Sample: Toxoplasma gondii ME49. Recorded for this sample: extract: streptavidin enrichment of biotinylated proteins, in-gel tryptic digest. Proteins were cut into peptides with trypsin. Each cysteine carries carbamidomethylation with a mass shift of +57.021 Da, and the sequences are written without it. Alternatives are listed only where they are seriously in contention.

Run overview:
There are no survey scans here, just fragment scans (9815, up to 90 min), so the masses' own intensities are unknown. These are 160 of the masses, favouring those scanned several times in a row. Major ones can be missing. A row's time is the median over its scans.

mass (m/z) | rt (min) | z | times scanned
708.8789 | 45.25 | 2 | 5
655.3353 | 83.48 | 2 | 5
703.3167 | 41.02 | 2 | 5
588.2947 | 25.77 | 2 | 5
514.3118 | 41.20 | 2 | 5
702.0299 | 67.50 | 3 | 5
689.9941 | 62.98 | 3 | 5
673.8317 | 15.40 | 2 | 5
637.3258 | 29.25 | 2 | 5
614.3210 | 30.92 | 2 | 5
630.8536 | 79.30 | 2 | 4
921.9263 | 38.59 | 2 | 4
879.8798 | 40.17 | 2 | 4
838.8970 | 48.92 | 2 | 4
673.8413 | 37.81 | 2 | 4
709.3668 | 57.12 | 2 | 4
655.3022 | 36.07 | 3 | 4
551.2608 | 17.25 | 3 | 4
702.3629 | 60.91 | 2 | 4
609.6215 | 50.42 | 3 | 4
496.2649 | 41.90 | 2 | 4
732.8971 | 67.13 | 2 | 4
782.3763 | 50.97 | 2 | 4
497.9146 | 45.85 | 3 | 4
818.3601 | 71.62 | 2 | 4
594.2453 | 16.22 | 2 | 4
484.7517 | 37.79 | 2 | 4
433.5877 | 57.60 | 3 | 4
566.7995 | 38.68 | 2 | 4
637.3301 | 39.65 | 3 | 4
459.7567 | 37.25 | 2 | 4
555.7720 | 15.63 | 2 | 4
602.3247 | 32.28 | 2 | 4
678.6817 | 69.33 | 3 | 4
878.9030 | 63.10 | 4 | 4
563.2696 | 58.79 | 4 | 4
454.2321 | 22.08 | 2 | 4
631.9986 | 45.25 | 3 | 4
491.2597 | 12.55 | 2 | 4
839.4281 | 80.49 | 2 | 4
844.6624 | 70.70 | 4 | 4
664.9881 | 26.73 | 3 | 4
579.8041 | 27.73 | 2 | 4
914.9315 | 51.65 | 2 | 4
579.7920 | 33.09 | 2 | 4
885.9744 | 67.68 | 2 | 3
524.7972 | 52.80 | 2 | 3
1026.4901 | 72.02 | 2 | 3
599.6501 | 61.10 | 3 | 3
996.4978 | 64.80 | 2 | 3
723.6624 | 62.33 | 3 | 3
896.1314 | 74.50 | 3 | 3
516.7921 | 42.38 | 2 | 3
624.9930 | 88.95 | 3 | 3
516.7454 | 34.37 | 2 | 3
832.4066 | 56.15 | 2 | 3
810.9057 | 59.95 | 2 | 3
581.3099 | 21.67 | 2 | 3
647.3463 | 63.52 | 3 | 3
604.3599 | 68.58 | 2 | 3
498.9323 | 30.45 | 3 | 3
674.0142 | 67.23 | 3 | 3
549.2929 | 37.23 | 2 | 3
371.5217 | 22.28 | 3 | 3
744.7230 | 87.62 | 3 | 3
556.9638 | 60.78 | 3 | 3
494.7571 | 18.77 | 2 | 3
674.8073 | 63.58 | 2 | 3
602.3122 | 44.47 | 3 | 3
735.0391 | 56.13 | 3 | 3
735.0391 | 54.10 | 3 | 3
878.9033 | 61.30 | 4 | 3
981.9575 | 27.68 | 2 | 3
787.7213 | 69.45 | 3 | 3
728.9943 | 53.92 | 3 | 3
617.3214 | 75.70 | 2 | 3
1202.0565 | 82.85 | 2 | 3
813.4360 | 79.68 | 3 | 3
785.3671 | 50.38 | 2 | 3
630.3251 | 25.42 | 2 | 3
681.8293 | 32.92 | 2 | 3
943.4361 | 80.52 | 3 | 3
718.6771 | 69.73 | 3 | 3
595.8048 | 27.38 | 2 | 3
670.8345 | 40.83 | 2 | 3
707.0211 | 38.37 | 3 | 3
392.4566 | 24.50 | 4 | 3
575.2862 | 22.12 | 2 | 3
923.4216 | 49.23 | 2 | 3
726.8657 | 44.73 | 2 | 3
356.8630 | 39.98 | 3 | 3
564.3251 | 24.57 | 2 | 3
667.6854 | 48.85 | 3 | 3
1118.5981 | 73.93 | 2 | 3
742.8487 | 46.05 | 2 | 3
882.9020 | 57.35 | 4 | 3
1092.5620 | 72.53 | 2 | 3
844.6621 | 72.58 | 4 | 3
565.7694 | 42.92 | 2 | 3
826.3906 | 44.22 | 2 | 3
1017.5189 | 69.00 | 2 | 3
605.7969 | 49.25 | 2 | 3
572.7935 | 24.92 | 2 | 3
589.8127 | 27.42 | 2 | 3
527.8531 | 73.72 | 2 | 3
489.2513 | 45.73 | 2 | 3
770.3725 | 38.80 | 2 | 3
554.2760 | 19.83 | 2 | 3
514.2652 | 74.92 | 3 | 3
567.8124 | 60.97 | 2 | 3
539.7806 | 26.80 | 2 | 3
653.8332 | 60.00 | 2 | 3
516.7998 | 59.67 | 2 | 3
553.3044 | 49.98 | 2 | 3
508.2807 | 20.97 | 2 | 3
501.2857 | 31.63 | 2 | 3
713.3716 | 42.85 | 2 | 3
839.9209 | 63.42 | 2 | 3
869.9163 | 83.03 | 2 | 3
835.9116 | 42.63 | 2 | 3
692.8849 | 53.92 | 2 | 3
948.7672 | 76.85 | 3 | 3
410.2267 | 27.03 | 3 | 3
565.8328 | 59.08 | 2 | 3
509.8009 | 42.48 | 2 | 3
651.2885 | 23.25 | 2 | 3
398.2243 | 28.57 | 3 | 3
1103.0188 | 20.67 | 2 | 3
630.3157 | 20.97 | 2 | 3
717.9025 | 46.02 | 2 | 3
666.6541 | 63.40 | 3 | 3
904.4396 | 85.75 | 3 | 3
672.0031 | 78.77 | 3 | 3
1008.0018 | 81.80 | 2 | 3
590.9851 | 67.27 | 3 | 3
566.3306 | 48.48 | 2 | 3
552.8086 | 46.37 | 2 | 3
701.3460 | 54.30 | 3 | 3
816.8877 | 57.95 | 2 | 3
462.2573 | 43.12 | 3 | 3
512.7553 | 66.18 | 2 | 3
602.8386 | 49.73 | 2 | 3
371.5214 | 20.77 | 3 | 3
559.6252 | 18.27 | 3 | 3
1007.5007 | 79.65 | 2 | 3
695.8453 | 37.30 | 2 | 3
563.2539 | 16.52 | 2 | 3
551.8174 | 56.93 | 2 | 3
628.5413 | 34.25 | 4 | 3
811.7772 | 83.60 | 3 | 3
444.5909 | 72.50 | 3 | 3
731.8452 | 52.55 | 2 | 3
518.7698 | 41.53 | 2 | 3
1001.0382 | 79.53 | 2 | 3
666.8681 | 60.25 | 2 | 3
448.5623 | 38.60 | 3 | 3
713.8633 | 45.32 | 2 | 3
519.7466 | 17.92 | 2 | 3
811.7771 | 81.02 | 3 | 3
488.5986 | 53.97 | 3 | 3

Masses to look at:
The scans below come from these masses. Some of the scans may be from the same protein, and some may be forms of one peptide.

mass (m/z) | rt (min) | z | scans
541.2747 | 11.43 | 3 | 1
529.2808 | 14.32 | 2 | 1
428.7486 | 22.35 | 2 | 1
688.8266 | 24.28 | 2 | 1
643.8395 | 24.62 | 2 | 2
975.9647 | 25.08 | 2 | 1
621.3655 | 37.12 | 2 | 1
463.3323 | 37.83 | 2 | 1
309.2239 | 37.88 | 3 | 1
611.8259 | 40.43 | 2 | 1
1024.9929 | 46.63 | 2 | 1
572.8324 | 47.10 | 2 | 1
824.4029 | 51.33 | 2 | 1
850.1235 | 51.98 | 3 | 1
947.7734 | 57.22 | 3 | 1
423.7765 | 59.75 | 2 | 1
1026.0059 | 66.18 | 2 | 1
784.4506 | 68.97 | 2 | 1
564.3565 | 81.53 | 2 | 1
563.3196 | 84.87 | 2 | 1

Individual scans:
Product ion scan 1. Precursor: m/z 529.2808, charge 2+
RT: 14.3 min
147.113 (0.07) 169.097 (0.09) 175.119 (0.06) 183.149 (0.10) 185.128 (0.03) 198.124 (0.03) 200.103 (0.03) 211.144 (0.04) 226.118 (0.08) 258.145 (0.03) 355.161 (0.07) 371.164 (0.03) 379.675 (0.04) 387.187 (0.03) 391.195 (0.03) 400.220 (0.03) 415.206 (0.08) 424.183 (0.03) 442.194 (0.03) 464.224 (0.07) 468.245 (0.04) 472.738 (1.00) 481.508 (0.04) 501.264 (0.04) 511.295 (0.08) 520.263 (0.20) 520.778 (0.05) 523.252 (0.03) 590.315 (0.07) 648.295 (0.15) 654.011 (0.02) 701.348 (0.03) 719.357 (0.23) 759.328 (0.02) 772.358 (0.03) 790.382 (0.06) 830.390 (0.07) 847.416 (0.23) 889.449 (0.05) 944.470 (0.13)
Proposed peptides:
1) LPQESVQEK: confident, 99%
Protein: AP2 domain transcription factor AP2X-9 (AP2X9, S8G4B4)
Explained peaks: [(147.113, "y1+"), (183.149, "a2+"), (198.124, "int(PQ-CO)"), (211.144, "b2+"), (226.118, "int(PQ)"), (258.145, "y2-H2O+"), (355.161, "int(PQE)"), (387.187, "y3-NH3+"), (415.206, "y7-H2O++"), (442.194, "int(PQES)"), (464.224, "y8-NH3++"), (468.245, "b4+"), (472.738, "y8++"), (590.315, "y5+"), (701.348, "y6-H2O+"), (719.357, "y6+"), (830.390, "y7-NH3+"), (847.416, "y7+"), (944.470, "y8+")]

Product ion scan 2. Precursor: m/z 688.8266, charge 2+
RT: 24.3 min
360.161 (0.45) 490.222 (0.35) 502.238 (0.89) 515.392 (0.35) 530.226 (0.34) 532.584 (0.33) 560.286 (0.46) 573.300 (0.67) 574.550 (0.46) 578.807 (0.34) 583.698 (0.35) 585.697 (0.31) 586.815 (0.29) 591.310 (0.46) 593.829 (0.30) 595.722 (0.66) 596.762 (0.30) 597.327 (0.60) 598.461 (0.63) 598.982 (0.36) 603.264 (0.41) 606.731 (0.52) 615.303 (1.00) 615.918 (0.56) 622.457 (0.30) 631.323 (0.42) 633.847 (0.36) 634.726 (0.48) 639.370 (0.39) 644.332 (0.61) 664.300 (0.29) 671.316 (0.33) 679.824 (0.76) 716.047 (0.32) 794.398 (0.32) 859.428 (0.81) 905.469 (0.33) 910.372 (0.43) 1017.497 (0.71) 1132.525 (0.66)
Proposed peptides:
1) FPDSASQAAPTER: confident, 99%
Protein: AP2 domain transcription factor AP2X-9 (AP2X9, S8G4B4)
Explained peaks: [(573.300, "y5+"), (644.332, "y6+"), (679.824, "parent-H2O++"), (859.428, "y8+"), (1017.497, "y10+"), (1132.525, "y11+")]

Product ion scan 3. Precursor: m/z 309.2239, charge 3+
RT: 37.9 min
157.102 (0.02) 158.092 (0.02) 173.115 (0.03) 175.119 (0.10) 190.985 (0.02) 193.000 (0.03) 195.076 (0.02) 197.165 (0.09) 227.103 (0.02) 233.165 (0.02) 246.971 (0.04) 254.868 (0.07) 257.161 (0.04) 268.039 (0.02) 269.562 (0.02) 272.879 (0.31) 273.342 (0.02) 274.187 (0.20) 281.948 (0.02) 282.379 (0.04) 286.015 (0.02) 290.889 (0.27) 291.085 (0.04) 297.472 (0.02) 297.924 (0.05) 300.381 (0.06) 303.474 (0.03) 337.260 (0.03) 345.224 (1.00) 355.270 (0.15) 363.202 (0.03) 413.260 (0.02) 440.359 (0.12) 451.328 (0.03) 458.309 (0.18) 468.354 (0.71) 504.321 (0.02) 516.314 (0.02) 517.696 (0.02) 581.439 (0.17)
Proposed peptides:
1) KLLLIAVR: confident, 99%
Protein: Uncharacterized protein (TGME49_285250, A0A125YR93)
Explained peaks: [(158.092, "y1-NH3+"), (173.115, "y3++"), (175.119, "y1+"), (257.161, "y2-NH3+"), (274.187, "y2+"), (337.260, "b3-H2O+"), (345.224, "y3+"), (355.270, "b3+"), (440.359, "a4+"), (451.328, "b4-NH3+"), (458.309, "y4+"), (468.354, "b4+"), (581.439, "b5+")]

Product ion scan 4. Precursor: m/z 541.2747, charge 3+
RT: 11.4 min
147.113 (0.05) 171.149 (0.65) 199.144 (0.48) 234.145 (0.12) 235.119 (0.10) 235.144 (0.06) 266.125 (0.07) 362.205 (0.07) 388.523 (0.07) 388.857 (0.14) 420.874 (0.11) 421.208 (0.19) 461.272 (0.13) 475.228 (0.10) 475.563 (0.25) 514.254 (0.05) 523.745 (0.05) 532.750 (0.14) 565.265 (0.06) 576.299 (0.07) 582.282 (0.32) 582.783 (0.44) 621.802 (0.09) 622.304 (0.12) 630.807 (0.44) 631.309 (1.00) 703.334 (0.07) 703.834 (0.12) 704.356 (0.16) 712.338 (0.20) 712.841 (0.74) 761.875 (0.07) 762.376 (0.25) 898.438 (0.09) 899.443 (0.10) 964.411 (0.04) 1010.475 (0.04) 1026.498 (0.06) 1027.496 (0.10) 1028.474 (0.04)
Proposed peptides:
1) VVYPHQGHGADVQSK: confident, 99%
Protein: Uncharacterized protein (TGME49_285250, A0A125YR93)
Explained peaks: [(147.113, "y1+"), (171.149, "a2+"), (199.144, "b2+"), (234.145, "y2+"), (235.119, "int(PH)"), (266.125, "int(HQ)"), (362.205, "b3+"), (420.874, "y12+++"), (421.208, "y8++"), (461.272, "y4+"), (475.228, "y13+++"), (576.299, "y5+"), (582.282, "y11++"), (582.783, "y11++ isotope"), (621.802, "b12-H2O++"), (622.304, "b12-H2O++ isotope"), (630.807, "b12++"), (703.334, "y13-H2O++"), (703.834, "y13-H2O++ isotope"), (704.356, "y7+"), (712.338, "y13++"), (761.875, "y14++"), (898.438, "y9+"), (899.443, "y9+ isotope"), (1026.498, "y10+")]

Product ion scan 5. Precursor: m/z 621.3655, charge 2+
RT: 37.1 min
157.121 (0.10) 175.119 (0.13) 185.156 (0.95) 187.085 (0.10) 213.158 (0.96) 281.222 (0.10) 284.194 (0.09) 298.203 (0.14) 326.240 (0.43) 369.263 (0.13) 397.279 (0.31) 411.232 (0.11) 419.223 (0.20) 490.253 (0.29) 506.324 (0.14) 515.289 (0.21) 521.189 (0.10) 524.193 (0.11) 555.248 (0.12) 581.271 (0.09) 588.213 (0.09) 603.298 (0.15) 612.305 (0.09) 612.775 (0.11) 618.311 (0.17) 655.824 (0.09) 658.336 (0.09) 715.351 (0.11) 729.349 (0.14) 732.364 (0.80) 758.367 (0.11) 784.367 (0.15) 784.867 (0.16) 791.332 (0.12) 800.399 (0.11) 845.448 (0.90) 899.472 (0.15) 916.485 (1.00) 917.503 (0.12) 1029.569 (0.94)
Proposed peptides:
1) VLLALNQAGGASK: confident, 99%
Protein: AP2 domain transcription factor AP2X-9 (AP2X9, S8G4B4)
Explained peaks: [(213.158, "b2+"), (326.240, "b3+"), (397.279, "b4+"), (419.223, "y5+"), (490.253, "y6+"), (515.289, "y11++"), (618.311, "y7+"), (715.351, "y8-NH3+"), (732.364, "y8+"), (845.448, "y9+"), (899.472, "y10-NH3+"), (916.485, "y10+"), (1029.569, "y11+")]

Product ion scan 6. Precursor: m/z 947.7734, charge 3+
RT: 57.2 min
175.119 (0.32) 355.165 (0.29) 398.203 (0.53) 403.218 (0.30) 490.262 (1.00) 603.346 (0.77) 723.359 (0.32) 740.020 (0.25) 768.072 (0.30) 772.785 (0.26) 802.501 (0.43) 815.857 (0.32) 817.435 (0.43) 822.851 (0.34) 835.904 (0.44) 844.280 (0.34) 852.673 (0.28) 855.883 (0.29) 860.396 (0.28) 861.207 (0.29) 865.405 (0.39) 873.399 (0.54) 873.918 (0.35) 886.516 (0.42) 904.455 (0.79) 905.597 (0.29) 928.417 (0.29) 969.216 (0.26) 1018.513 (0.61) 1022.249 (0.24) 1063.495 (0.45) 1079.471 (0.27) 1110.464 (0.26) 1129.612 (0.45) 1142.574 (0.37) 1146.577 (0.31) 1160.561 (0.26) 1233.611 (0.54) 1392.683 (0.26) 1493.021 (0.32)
Proposed peptides:
1) GSATVETFESSPEQSASQNSDVLSLDR: probable, 90%
Protein: AP2 domain transcription factor AP2X-9 (AP2X9, S8G4B4)
Explained peaks: [(175.119, "y1+"), (398.203, "b5-H2O+"), (490.262, "y4+"), (603.346, "y5+"), (817.435, "y7+"), (1018.513, "y9+"), (1146.577, "y10+"), (1233.611, "y11+")]

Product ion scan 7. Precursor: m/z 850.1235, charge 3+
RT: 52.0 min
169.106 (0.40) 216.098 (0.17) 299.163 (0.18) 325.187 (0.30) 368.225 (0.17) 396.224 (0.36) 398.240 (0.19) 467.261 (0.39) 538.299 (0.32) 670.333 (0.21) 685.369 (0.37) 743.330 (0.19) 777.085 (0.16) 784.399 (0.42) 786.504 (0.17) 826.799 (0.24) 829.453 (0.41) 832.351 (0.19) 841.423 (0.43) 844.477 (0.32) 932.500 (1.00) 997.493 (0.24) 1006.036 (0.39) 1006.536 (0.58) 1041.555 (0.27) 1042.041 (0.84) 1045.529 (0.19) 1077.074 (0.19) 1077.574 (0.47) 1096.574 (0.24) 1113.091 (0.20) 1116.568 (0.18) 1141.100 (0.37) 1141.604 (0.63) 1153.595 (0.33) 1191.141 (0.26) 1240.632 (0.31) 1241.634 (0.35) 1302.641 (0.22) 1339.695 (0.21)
Proposed peptides:
1) APVGAAAFPASGLVVSGPQSPPKETGR: probable, 90%
Protein: AP2 domain transcription factor AP2X-9 (AP2X9, S8G4B4)
Explained peaks: [(216.098, "int(QS)"), (325.187, "b4+"), (396.224, "b5+"), (467.261, "b6+"), (538.299, "b7+"), (685.369, "b8+"), (932.500, "y19++"), (1006.036, "y20++"), (1006.536, "y20++ isotope"), (1041.555, "y21++"), (1077.074, "y22++"), (1077.574, "y22++ isotope"), (1096.574, "y10+"), (1141.100, "y24++"), (1141.604, "y24++ isotope"), (1153.595, "y11+"), (1240.632, "y12+"), (1241.634, "y12+ isotope"), (1339.695, "y13+")]

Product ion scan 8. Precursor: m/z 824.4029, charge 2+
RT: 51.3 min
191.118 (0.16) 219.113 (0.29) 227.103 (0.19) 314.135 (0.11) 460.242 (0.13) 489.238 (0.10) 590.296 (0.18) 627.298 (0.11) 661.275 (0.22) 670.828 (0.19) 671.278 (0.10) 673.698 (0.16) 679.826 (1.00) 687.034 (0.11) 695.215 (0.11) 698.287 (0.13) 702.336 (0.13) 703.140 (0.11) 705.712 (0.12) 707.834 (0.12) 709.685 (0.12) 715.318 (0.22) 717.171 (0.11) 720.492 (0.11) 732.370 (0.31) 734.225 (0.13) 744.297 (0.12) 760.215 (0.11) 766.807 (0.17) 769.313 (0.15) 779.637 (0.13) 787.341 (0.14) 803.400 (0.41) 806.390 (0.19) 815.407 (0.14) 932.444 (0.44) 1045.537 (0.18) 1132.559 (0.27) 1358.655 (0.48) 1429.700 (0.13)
Proposed peptides:
1) AFAPESLEAAATAGEGR: confident, 99%
Protein: AP2 domain transcription factor AP2X-9 (AP2X9, S8G4B4)
Explained peaks: [(191.118, "a2+"), (219.113, "b2+"), (227.103, "int(PE)"), (314.135, "int(PES)"), (489.238, "y5+"), (590.296, "y6+"), (627.298, "int(PESLEA)"), (670.828, "y14-H2O++"), (679.826, "y14++"), (732.370, "y8+"), (803.400, "y9+"), (815.407, "parent-H2O++"), (932.444, "y10+"), (1045.537, "y11+"), (1132.559, "y12+"), (1358.655, "y14+"), (1429.700, "y15+")]

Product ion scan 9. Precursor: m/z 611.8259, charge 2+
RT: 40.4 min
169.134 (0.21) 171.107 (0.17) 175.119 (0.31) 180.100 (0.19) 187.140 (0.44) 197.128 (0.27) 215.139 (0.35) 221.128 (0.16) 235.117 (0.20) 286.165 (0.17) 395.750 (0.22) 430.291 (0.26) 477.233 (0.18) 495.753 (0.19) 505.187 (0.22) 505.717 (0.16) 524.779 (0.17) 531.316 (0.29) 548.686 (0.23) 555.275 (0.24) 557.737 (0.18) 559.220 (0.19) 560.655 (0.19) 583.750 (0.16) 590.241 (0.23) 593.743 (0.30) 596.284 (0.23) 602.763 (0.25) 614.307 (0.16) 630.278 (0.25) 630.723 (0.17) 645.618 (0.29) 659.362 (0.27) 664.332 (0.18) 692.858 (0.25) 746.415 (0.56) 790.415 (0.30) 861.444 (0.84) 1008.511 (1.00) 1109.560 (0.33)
Proposed peptides:
1) LTFDSQTAALR: confident, 99%
Protein: G-patch domain-containing protein (TGME49_233080, A0A125YSI1)
Explained peaks: [(175.119, "y1+"), (197.128, "b2-H2O+"), (215.139, "b2+"), (477.233, "b4+"), (495.753, "y9-H2O++"), (746.415, "y7+"), (861.444, "y8+"), (1008.511, "y9+"), (1109.560, "y10+")]

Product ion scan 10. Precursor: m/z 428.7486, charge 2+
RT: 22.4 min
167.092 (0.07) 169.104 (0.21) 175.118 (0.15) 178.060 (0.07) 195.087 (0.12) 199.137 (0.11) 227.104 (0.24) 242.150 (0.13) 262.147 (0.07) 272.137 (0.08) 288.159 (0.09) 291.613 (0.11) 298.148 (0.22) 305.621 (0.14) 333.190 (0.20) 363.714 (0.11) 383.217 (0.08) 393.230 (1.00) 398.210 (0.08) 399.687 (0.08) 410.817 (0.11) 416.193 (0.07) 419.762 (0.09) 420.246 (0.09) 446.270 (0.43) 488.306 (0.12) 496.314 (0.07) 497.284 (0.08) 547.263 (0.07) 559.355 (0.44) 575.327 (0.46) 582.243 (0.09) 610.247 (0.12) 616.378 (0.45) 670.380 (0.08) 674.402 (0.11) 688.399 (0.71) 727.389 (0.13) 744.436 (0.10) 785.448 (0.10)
Proposed peptides:
1) APEILASR: confident, 99%
Protein: Uncharacterized protein (TGME49_285250, A0A125YR93)
Explained peaks: [(175.118, "y1+"), (227.104, "int(PE)"), (262.147, "y2+"), (333.190, "y3+"), (393.230, "y7++"), (446.270, "y4+"), (559.355, "y5+"), (670.380, "y6-H2O+"), (688.399, "y6+"), (785.448, "y7+")]

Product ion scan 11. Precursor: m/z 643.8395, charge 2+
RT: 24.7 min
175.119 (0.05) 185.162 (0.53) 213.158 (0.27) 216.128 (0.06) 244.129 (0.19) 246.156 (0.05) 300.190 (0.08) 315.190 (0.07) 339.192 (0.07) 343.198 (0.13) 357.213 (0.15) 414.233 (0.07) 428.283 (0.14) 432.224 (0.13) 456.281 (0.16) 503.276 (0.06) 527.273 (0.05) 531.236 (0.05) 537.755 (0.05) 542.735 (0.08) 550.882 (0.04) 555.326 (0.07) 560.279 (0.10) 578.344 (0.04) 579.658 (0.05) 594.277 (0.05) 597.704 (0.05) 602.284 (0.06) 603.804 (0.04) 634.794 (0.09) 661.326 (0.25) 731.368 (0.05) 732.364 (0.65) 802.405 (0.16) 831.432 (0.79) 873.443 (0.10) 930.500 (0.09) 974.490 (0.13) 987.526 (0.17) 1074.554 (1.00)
Proposed peptides:
1) LAQTAAEVAAEGR: probable, 90%
Protein: G-patch domain-containing protein (TGME49_233080, A0A125YSI1)
Explained peaks: [(175.119, "y1+"), (414.233, "b4+"), (432.224, "y4+"), (731.368, "y7+"), (802.405, "y8+"), (873.443, "y9+"), (974.490, "y10+")]
Further peaks fit a co-eluting peptide: LVSGVVATQGEAR (2+, m/z 643.86): b2+ 213.158, y2+ 246.156, b3+ 300.190, b4+ 357.213, b5+ 456.281, y5+ 560.279, y6+ 661.326, y7+ 732.364, y8+ 831.432, y9+ 930.500, y10+ 987.526, y11+ 1074.554

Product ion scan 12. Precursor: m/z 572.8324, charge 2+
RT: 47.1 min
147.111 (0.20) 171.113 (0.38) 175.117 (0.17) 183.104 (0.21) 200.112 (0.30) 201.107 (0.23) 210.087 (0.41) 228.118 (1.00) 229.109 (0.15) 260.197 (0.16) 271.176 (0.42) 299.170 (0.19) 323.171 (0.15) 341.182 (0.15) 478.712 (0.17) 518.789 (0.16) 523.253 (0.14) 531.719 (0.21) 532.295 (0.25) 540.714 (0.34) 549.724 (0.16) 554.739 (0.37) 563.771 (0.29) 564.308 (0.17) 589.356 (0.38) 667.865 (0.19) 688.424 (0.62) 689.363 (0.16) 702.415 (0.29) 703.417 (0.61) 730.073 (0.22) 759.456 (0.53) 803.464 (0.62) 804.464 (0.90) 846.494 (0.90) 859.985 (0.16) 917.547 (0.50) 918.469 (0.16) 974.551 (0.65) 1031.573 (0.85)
Proposed peptides:
1) LGGASAVSELIK: confident, 99%
Protein: AP2 domain transcription factor AP2X-9 (AP2X9, S8G4B4)
Explained peaks: [(147.111, "y1+"), (171.113, "b2+"), (260.197, "y2+"), (271.176, "a4+"), (299.170, "b4+"), (589.356, "y5+"), (688.424, "y6+"), (759.456, "y7+"), (846.494, "y8+"), (974.551, "y10+"), (1031.573, "y11+")]

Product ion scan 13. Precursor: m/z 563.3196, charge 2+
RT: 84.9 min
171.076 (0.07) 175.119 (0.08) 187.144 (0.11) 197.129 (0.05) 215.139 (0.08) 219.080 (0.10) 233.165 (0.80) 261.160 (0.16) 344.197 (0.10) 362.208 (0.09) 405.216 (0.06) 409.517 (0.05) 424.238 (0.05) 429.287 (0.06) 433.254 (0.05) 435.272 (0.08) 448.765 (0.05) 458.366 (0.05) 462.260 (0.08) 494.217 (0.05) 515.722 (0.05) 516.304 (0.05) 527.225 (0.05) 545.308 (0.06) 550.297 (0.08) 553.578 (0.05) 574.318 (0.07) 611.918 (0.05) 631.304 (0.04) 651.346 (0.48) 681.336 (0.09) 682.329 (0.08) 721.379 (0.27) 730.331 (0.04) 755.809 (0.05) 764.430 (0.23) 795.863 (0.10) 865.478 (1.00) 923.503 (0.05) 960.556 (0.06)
Proposed peptides:
1) FLTLTDLFR: confident, 99%
Protein: Uncharacterized protein (TGME49_285250, A0A125YR93)
Explained peaks: [(175.119, "y1+"), (187.144, "int(LT-CO)"), (197.129, "int(LT-H2O)"), (215.139, "int(LT)"), (233.165, "a2+"), (261.160, "b2+"), (344.197, "b3-H2O+"), (362.208, "b3+"), (424.238, "y7-H2O++"), (435.272, "y3+"), (550.297, "y4+"), (651.346, "y5+"), (764.430, "y6+"), (865.478, "y7+"), (960.556, "y8-H2O+")]

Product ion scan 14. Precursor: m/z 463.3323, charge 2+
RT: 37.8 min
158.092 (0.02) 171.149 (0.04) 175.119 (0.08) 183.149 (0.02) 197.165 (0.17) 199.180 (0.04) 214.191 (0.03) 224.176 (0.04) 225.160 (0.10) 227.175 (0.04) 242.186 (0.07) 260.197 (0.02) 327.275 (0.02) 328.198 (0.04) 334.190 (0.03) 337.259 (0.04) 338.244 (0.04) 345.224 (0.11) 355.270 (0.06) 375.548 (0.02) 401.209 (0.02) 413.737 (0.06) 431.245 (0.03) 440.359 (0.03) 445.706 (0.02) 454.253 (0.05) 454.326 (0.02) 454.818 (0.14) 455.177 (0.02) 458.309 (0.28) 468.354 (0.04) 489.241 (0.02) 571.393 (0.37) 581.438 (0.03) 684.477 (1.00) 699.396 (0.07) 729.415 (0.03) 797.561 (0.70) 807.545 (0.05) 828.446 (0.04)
The same neutral mass as scan 3, at another charge and at about the same time. Shared peaks include that scan's b3+, b4+, b5+, y1+, y3+ and y4+.
Proposed peptides:
1) KLLLIAVR: confident, 99%
Protein: Uncharacterized protein (TGME49_285250, A0A125YR93)
Explained peaks: [(158.092, "y1-NH3+"), (175.119, "y1+"), (199.180, "int(LL-CO)"), (214.191, "a2+"), (224.176, "b2-H2O+"), (225.160, "b2-NH3+"), (227.175, "int(LL)"), (242.186, "b2+"), (327.275, "a3+"), (328.198, "y3-NH3+"), (337.259, "b3-H2O+"), (338.244, "b3-NH3+"), (345.224, "y3+"), (355.270, "b3+"), (440.359, "a4+"), (454.326, "parent-H2O++"), (454.818, "parent-NH3++"), (458.309, "y4+"), (468.354, "b4+"), (571.393, "y5+"), (581.438, "b5+"), (684.477, "y6+"), (797.561, "y7+")]

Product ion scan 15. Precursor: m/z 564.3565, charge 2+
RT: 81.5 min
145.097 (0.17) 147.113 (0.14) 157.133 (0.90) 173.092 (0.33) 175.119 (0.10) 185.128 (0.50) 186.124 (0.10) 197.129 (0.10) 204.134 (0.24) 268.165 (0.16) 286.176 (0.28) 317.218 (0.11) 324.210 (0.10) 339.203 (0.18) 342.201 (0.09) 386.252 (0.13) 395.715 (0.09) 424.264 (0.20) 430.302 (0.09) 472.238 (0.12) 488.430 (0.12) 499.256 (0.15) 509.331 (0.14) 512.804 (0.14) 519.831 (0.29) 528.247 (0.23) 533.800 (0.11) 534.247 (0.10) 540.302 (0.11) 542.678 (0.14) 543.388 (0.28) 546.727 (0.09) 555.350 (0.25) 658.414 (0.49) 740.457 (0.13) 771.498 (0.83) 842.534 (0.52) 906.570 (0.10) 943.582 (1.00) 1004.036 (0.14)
Proposed peptides:
1) ALTALDILLGK: confident, 99%
Protein: G-patch domain-containing protein (TGME49_233080, A0A125YSI1)
Explained peaks: [(145.097, "int(TA-CO)"), (147.113, "y1+"), (157.133, "a2+"), (173.092, "int(TA)"), (185.128, "b2+"), (186.124, "y2-H2O+"), (204.134, "y2+"), (268.165, "b3-H2O+"), (286.176, "b3+"), (317.218, "y3+"), (339.203, "b4-H2O+"), (342.201, "int(LDI)"), (386.252, "y7++"), (430.302, "y4+"), (519.831, "y10-H2O++"), (543.388, "y5+"), (555.350, "parent-H2O++"), (658.414, "y6+"), (771.498, "y7+"), (842.534, "y8+"), (906.570, "b9-H2O+"), (943.582, "y9+")]

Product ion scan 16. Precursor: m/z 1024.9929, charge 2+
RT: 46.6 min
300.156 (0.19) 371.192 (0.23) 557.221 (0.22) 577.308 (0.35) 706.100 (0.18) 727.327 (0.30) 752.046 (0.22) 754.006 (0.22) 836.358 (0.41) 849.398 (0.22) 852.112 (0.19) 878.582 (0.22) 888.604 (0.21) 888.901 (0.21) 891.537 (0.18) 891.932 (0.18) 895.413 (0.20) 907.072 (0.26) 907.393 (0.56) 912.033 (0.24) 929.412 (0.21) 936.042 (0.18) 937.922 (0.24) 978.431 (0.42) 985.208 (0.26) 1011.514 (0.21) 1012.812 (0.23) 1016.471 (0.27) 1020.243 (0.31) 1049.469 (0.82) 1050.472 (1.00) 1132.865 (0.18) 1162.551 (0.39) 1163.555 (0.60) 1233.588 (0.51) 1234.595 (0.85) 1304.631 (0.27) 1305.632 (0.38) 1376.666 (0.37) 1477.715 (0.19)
Proposed peptides:
1) VEAASNTAAAIAAAGQDETMR via the M+1 peak: probable, 90%
Protein: AP2 domain transcription factor AP2X-9 (AP2X9, S8G4B4)
Explained peaks: [(300.156, "b3+"), (371.192, "b4+"), (727.327, "b8-NH3+"), (836.358, "y7+"), (907.393, "y8+"), (978.431, "y9+"), (1049.469, "y10+"), (1050.472, "y10+ isotope"), (1162.551, "y11+"), (1163.555, "y11+ isotope"), (1233.588, "y12+"), (1234.595, "y12+ isotope"), (1304.631, "y13+"), (1305.632, "y13+ isotope")]

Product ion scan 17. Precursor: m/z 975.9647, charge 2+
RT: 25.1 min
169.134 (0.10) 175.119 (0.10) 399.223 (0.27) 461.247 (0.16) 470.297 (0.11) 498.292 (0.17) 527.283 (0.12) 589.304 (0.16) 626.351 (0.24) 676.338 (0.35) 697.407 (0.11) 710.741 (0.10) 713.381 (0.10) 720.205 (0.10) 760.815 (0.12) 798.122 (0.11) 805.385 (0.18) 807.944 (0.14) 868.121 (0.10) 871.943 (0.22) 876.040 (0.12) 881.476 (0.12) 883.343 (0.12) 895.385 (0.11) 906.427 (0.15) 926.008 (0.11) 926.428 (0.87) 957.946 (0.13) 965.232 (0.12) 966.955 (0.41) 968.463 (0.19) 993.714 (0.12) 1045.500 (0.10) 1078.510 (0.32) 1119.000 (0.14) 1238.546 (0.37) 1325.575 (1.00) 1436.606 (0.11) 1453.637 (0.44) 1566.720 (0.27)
Proposed peptides:
1) VPSTLQSCTATESGAQTGR: confident, 99%
Protein: Uncharacterized protein (TGME49_285250, A0A125YR93)
Explained peaks: [(169.134, "a2+"), (175.119, "y1+"), (399.223, "int(PSTL)"), (461.247, "y4+"), (470.297, "a5+"), (498.292, "b5+"), (527.283, "int(PSTLQ)"), (589.304, "y6+"), (626.351, "b6+"), (676.338, "y7+"), (713.381, "b7+"), (805.385, "y8+"), (906.427, "y9+"), (926.428, "y18++"), (966.955, "parent-H2O++"), (1045.500, "b10+"), (1078.510, "y11+"), (1238.546, "y12+"), (1325.575, "y13+"), (1436.606, "y14-NH3+"), (1453.637, "y14+"), (1566.720, "y15+")]

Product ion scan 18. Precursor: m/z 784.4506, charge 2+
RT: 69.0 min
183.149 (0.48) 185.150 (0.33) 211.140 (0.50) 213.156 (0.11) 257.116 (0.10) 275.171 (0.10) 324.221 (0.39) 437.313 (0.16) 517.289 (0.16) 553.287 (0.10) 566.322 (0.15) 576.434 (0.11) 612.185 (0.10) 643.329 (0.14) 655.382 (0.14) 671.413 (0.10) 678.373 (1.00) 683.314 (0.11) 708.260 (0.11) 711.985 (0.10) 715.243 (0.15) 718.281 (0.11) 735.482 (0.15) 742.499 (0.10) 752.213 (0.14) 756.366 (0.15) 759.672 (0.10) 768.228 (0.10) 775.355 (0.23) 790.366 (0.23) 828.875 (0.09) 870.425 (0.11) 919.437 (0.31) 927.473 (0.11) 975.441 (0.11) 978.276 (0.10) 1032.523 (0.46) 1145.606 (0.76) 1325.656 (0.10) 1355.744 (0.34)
Proposed peptides:
1) LVPILLEDSALEQK: probable, 90%
Protein: High-temperature-induced dauer-formation protein (TGME49_235490, S8EWH2)
Explained peaks: [(213.156, "b2+"), (275.171, "y2+"), (437.313, "int(PILL)"), (678.373, "y12++"), (919.437, "y8+"), (1032.523, "y9+"), (1145.606, "y10+"), (1355.744, "y12+")]

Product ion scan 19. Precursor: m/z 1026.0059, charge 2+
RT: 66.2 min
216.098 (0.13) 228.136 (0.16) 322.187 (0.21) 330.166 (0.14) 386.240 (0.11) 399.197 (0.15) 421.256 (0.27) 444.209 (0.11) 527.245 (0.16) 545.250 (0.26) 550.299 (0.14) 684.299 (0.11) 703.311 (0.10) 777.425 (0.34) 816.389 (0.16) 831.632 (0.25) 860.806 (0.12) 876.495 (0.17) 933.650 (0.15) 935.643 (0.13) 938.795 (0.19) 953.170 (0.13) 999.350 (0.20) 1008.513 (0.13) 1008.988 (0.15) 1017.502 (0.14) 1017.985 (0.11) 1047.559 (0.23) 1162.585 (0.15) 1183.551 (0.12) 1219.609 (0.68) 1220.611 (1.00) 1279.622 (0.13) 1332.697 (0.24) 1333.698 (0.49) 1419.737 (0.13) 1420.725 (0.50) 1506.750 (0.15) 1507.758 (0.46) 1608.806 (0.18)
Proposed peptides:
1) TDLNTSSLGDGNVNLEVFR: confident, 99%
Protein: Uncharacterized protein (TGME49_285250, A0A125YR93)
Explained peaks: [(322.187, "y2+"), (330.166, "b3+"), (421.256, "y3+"), (444.209, "b4+"), (527.245, "b5-H2O+"), (550.299, "y4+"), (777.425, "y6+"), (876.495, "y7+"), (1017.502, "parent-NH3++"), (1047.559, "y9+"), (1162.585, "y10+"), (1219.609, "y11+"), (1220.611, "y11+ isotope"), (1332.697, "y12+"), (1506.750, "y14+")]

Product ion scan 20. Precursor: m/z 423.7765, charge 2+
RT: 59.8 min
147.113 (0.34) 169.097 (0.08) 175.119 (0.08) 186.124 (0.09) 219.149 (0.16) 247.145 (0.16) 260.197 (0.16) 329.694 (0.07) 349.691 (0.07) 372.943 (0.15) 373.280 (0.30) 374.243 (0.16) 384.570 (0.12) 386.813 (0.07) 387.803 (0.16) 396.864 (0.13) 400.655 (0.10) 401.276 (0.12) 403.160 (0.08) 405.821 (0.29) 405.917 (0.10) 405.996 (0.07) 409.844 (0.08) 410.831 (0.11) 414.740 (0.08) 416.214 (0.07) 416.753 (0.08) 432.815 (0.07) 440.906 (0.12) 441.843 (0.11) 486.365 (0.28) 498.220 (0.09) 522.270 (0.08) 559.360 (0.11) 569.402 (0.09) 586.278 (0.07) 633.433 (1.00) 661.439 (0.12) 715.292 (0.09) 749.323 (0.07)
Proposed peptides:
1) GGVFLLLK: confident, 99%
Protein: Autophagy-related protein 7 atg7, putative (TGME49_229690, A0A125YM80)
Explained peaks: [(147.113, "y1+"), (186.124, "a3+"), (260.197, "y2+"), (373.280, "y3+"), (374.243, "int(FLL)"), (486.365, "y4+"), (633.433, "y5+")]

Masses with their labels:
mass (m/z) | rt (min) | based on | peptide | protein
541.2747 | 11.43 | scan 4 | VVYPHQGHGADVQSK | Uncharacterized protein (A0A125YR93)
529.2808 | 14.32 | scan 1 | LPQESVQEK | AP2X9
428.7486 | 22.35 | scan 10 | APEILASR | Uncharacterized protein (A0A125YR93)
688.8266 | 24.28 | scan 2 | FPDSASQAAPTER | AP2X9
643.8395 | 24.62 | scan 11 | LAQTAAEVAAEGR | G-patch domain-containing protein (A0A125YSI1)
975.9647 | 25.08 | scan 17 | VPSTLQSCTATESGAQTGR | Uncharacterized protein (A0A125YR93)
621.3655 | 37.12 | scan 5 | VLLALNQAGGASK | AP2X9
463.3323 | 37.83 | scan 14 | KLLLIAVR | Uncharacterized protein (A0A125YR93)
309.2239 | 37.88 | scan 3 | KLLLIAVR | Uncharacterized protein (A0A125YR93)
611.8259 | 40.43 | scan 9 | LTFDSQTAALR | G-patch domain-containing protein (A0A125YSI1)
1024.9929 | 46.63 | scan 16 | VEAASNTAAAIAAAGQDETMR via the M+1 peak | AP2X9
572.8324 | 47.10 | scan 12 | LGGASAVSELIK | AP2X9
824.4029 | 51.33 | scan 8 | AFAPESLEAAATAGEGR | AP2X9
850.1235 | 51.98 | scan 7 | APVGAAAFPASGLVVSGPQSPPKETGR | AP2X9
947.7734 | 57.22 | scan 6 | GSATVETFESSPEQSASQNSDVLSLDR | AP2X9
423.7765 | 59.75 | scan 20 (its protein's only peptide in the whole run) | GGVFLLLK | Autophagy-related protein 7 atg7, putative (A0A125YM80) (rests on one peptide)
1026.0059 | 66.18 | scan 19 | TDLNTSSLGDGNVNLEVFR | Uncharacterized protein (A0A125YR93)
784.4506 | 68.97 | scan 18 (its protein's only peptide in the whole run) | LVPILLEDSALEQK | High-temperature-induced dauer-formation protein (S8EWH2) (rests on one peptide)
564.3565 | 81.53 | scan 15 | ALTALDILLGK | G-patch domain-containing protein (A0A125YSI1)
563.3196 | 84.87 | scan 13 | FLTLTDLFR | Uncharacterized protein (A0A125YR93)

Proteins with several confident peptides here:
- Scans 1, 2, 5, 6, 7, 8, 12 and 16: 8 peptides of AP2 domain transcription factor AP2X-9 (AP2X9, S8G4B4). These scans cover residues 1402-1413, 1459-1488, 1550-1570, 1636-1662, 1670-1682, 1692-1700 and 1711-1737 of its 1875 residues.
- Scans 3, 4, 10, 13, 14, 17 and 19: 6 peptides of Uncharacterized protein (TGME49_285250, A0A125YR93). These scans cover residues 239-257, 308-322, 593-600, 613-621, 790-797 and 1083-1101 of its 1151 residues.
- Scans 9, 11 and 15: 3 peptides of G-patch domain-containing protein (TGME49_233080, A0A125YSI1). These scans cover residues 297-307, 337-349 and 919-929 of its 1415 residues.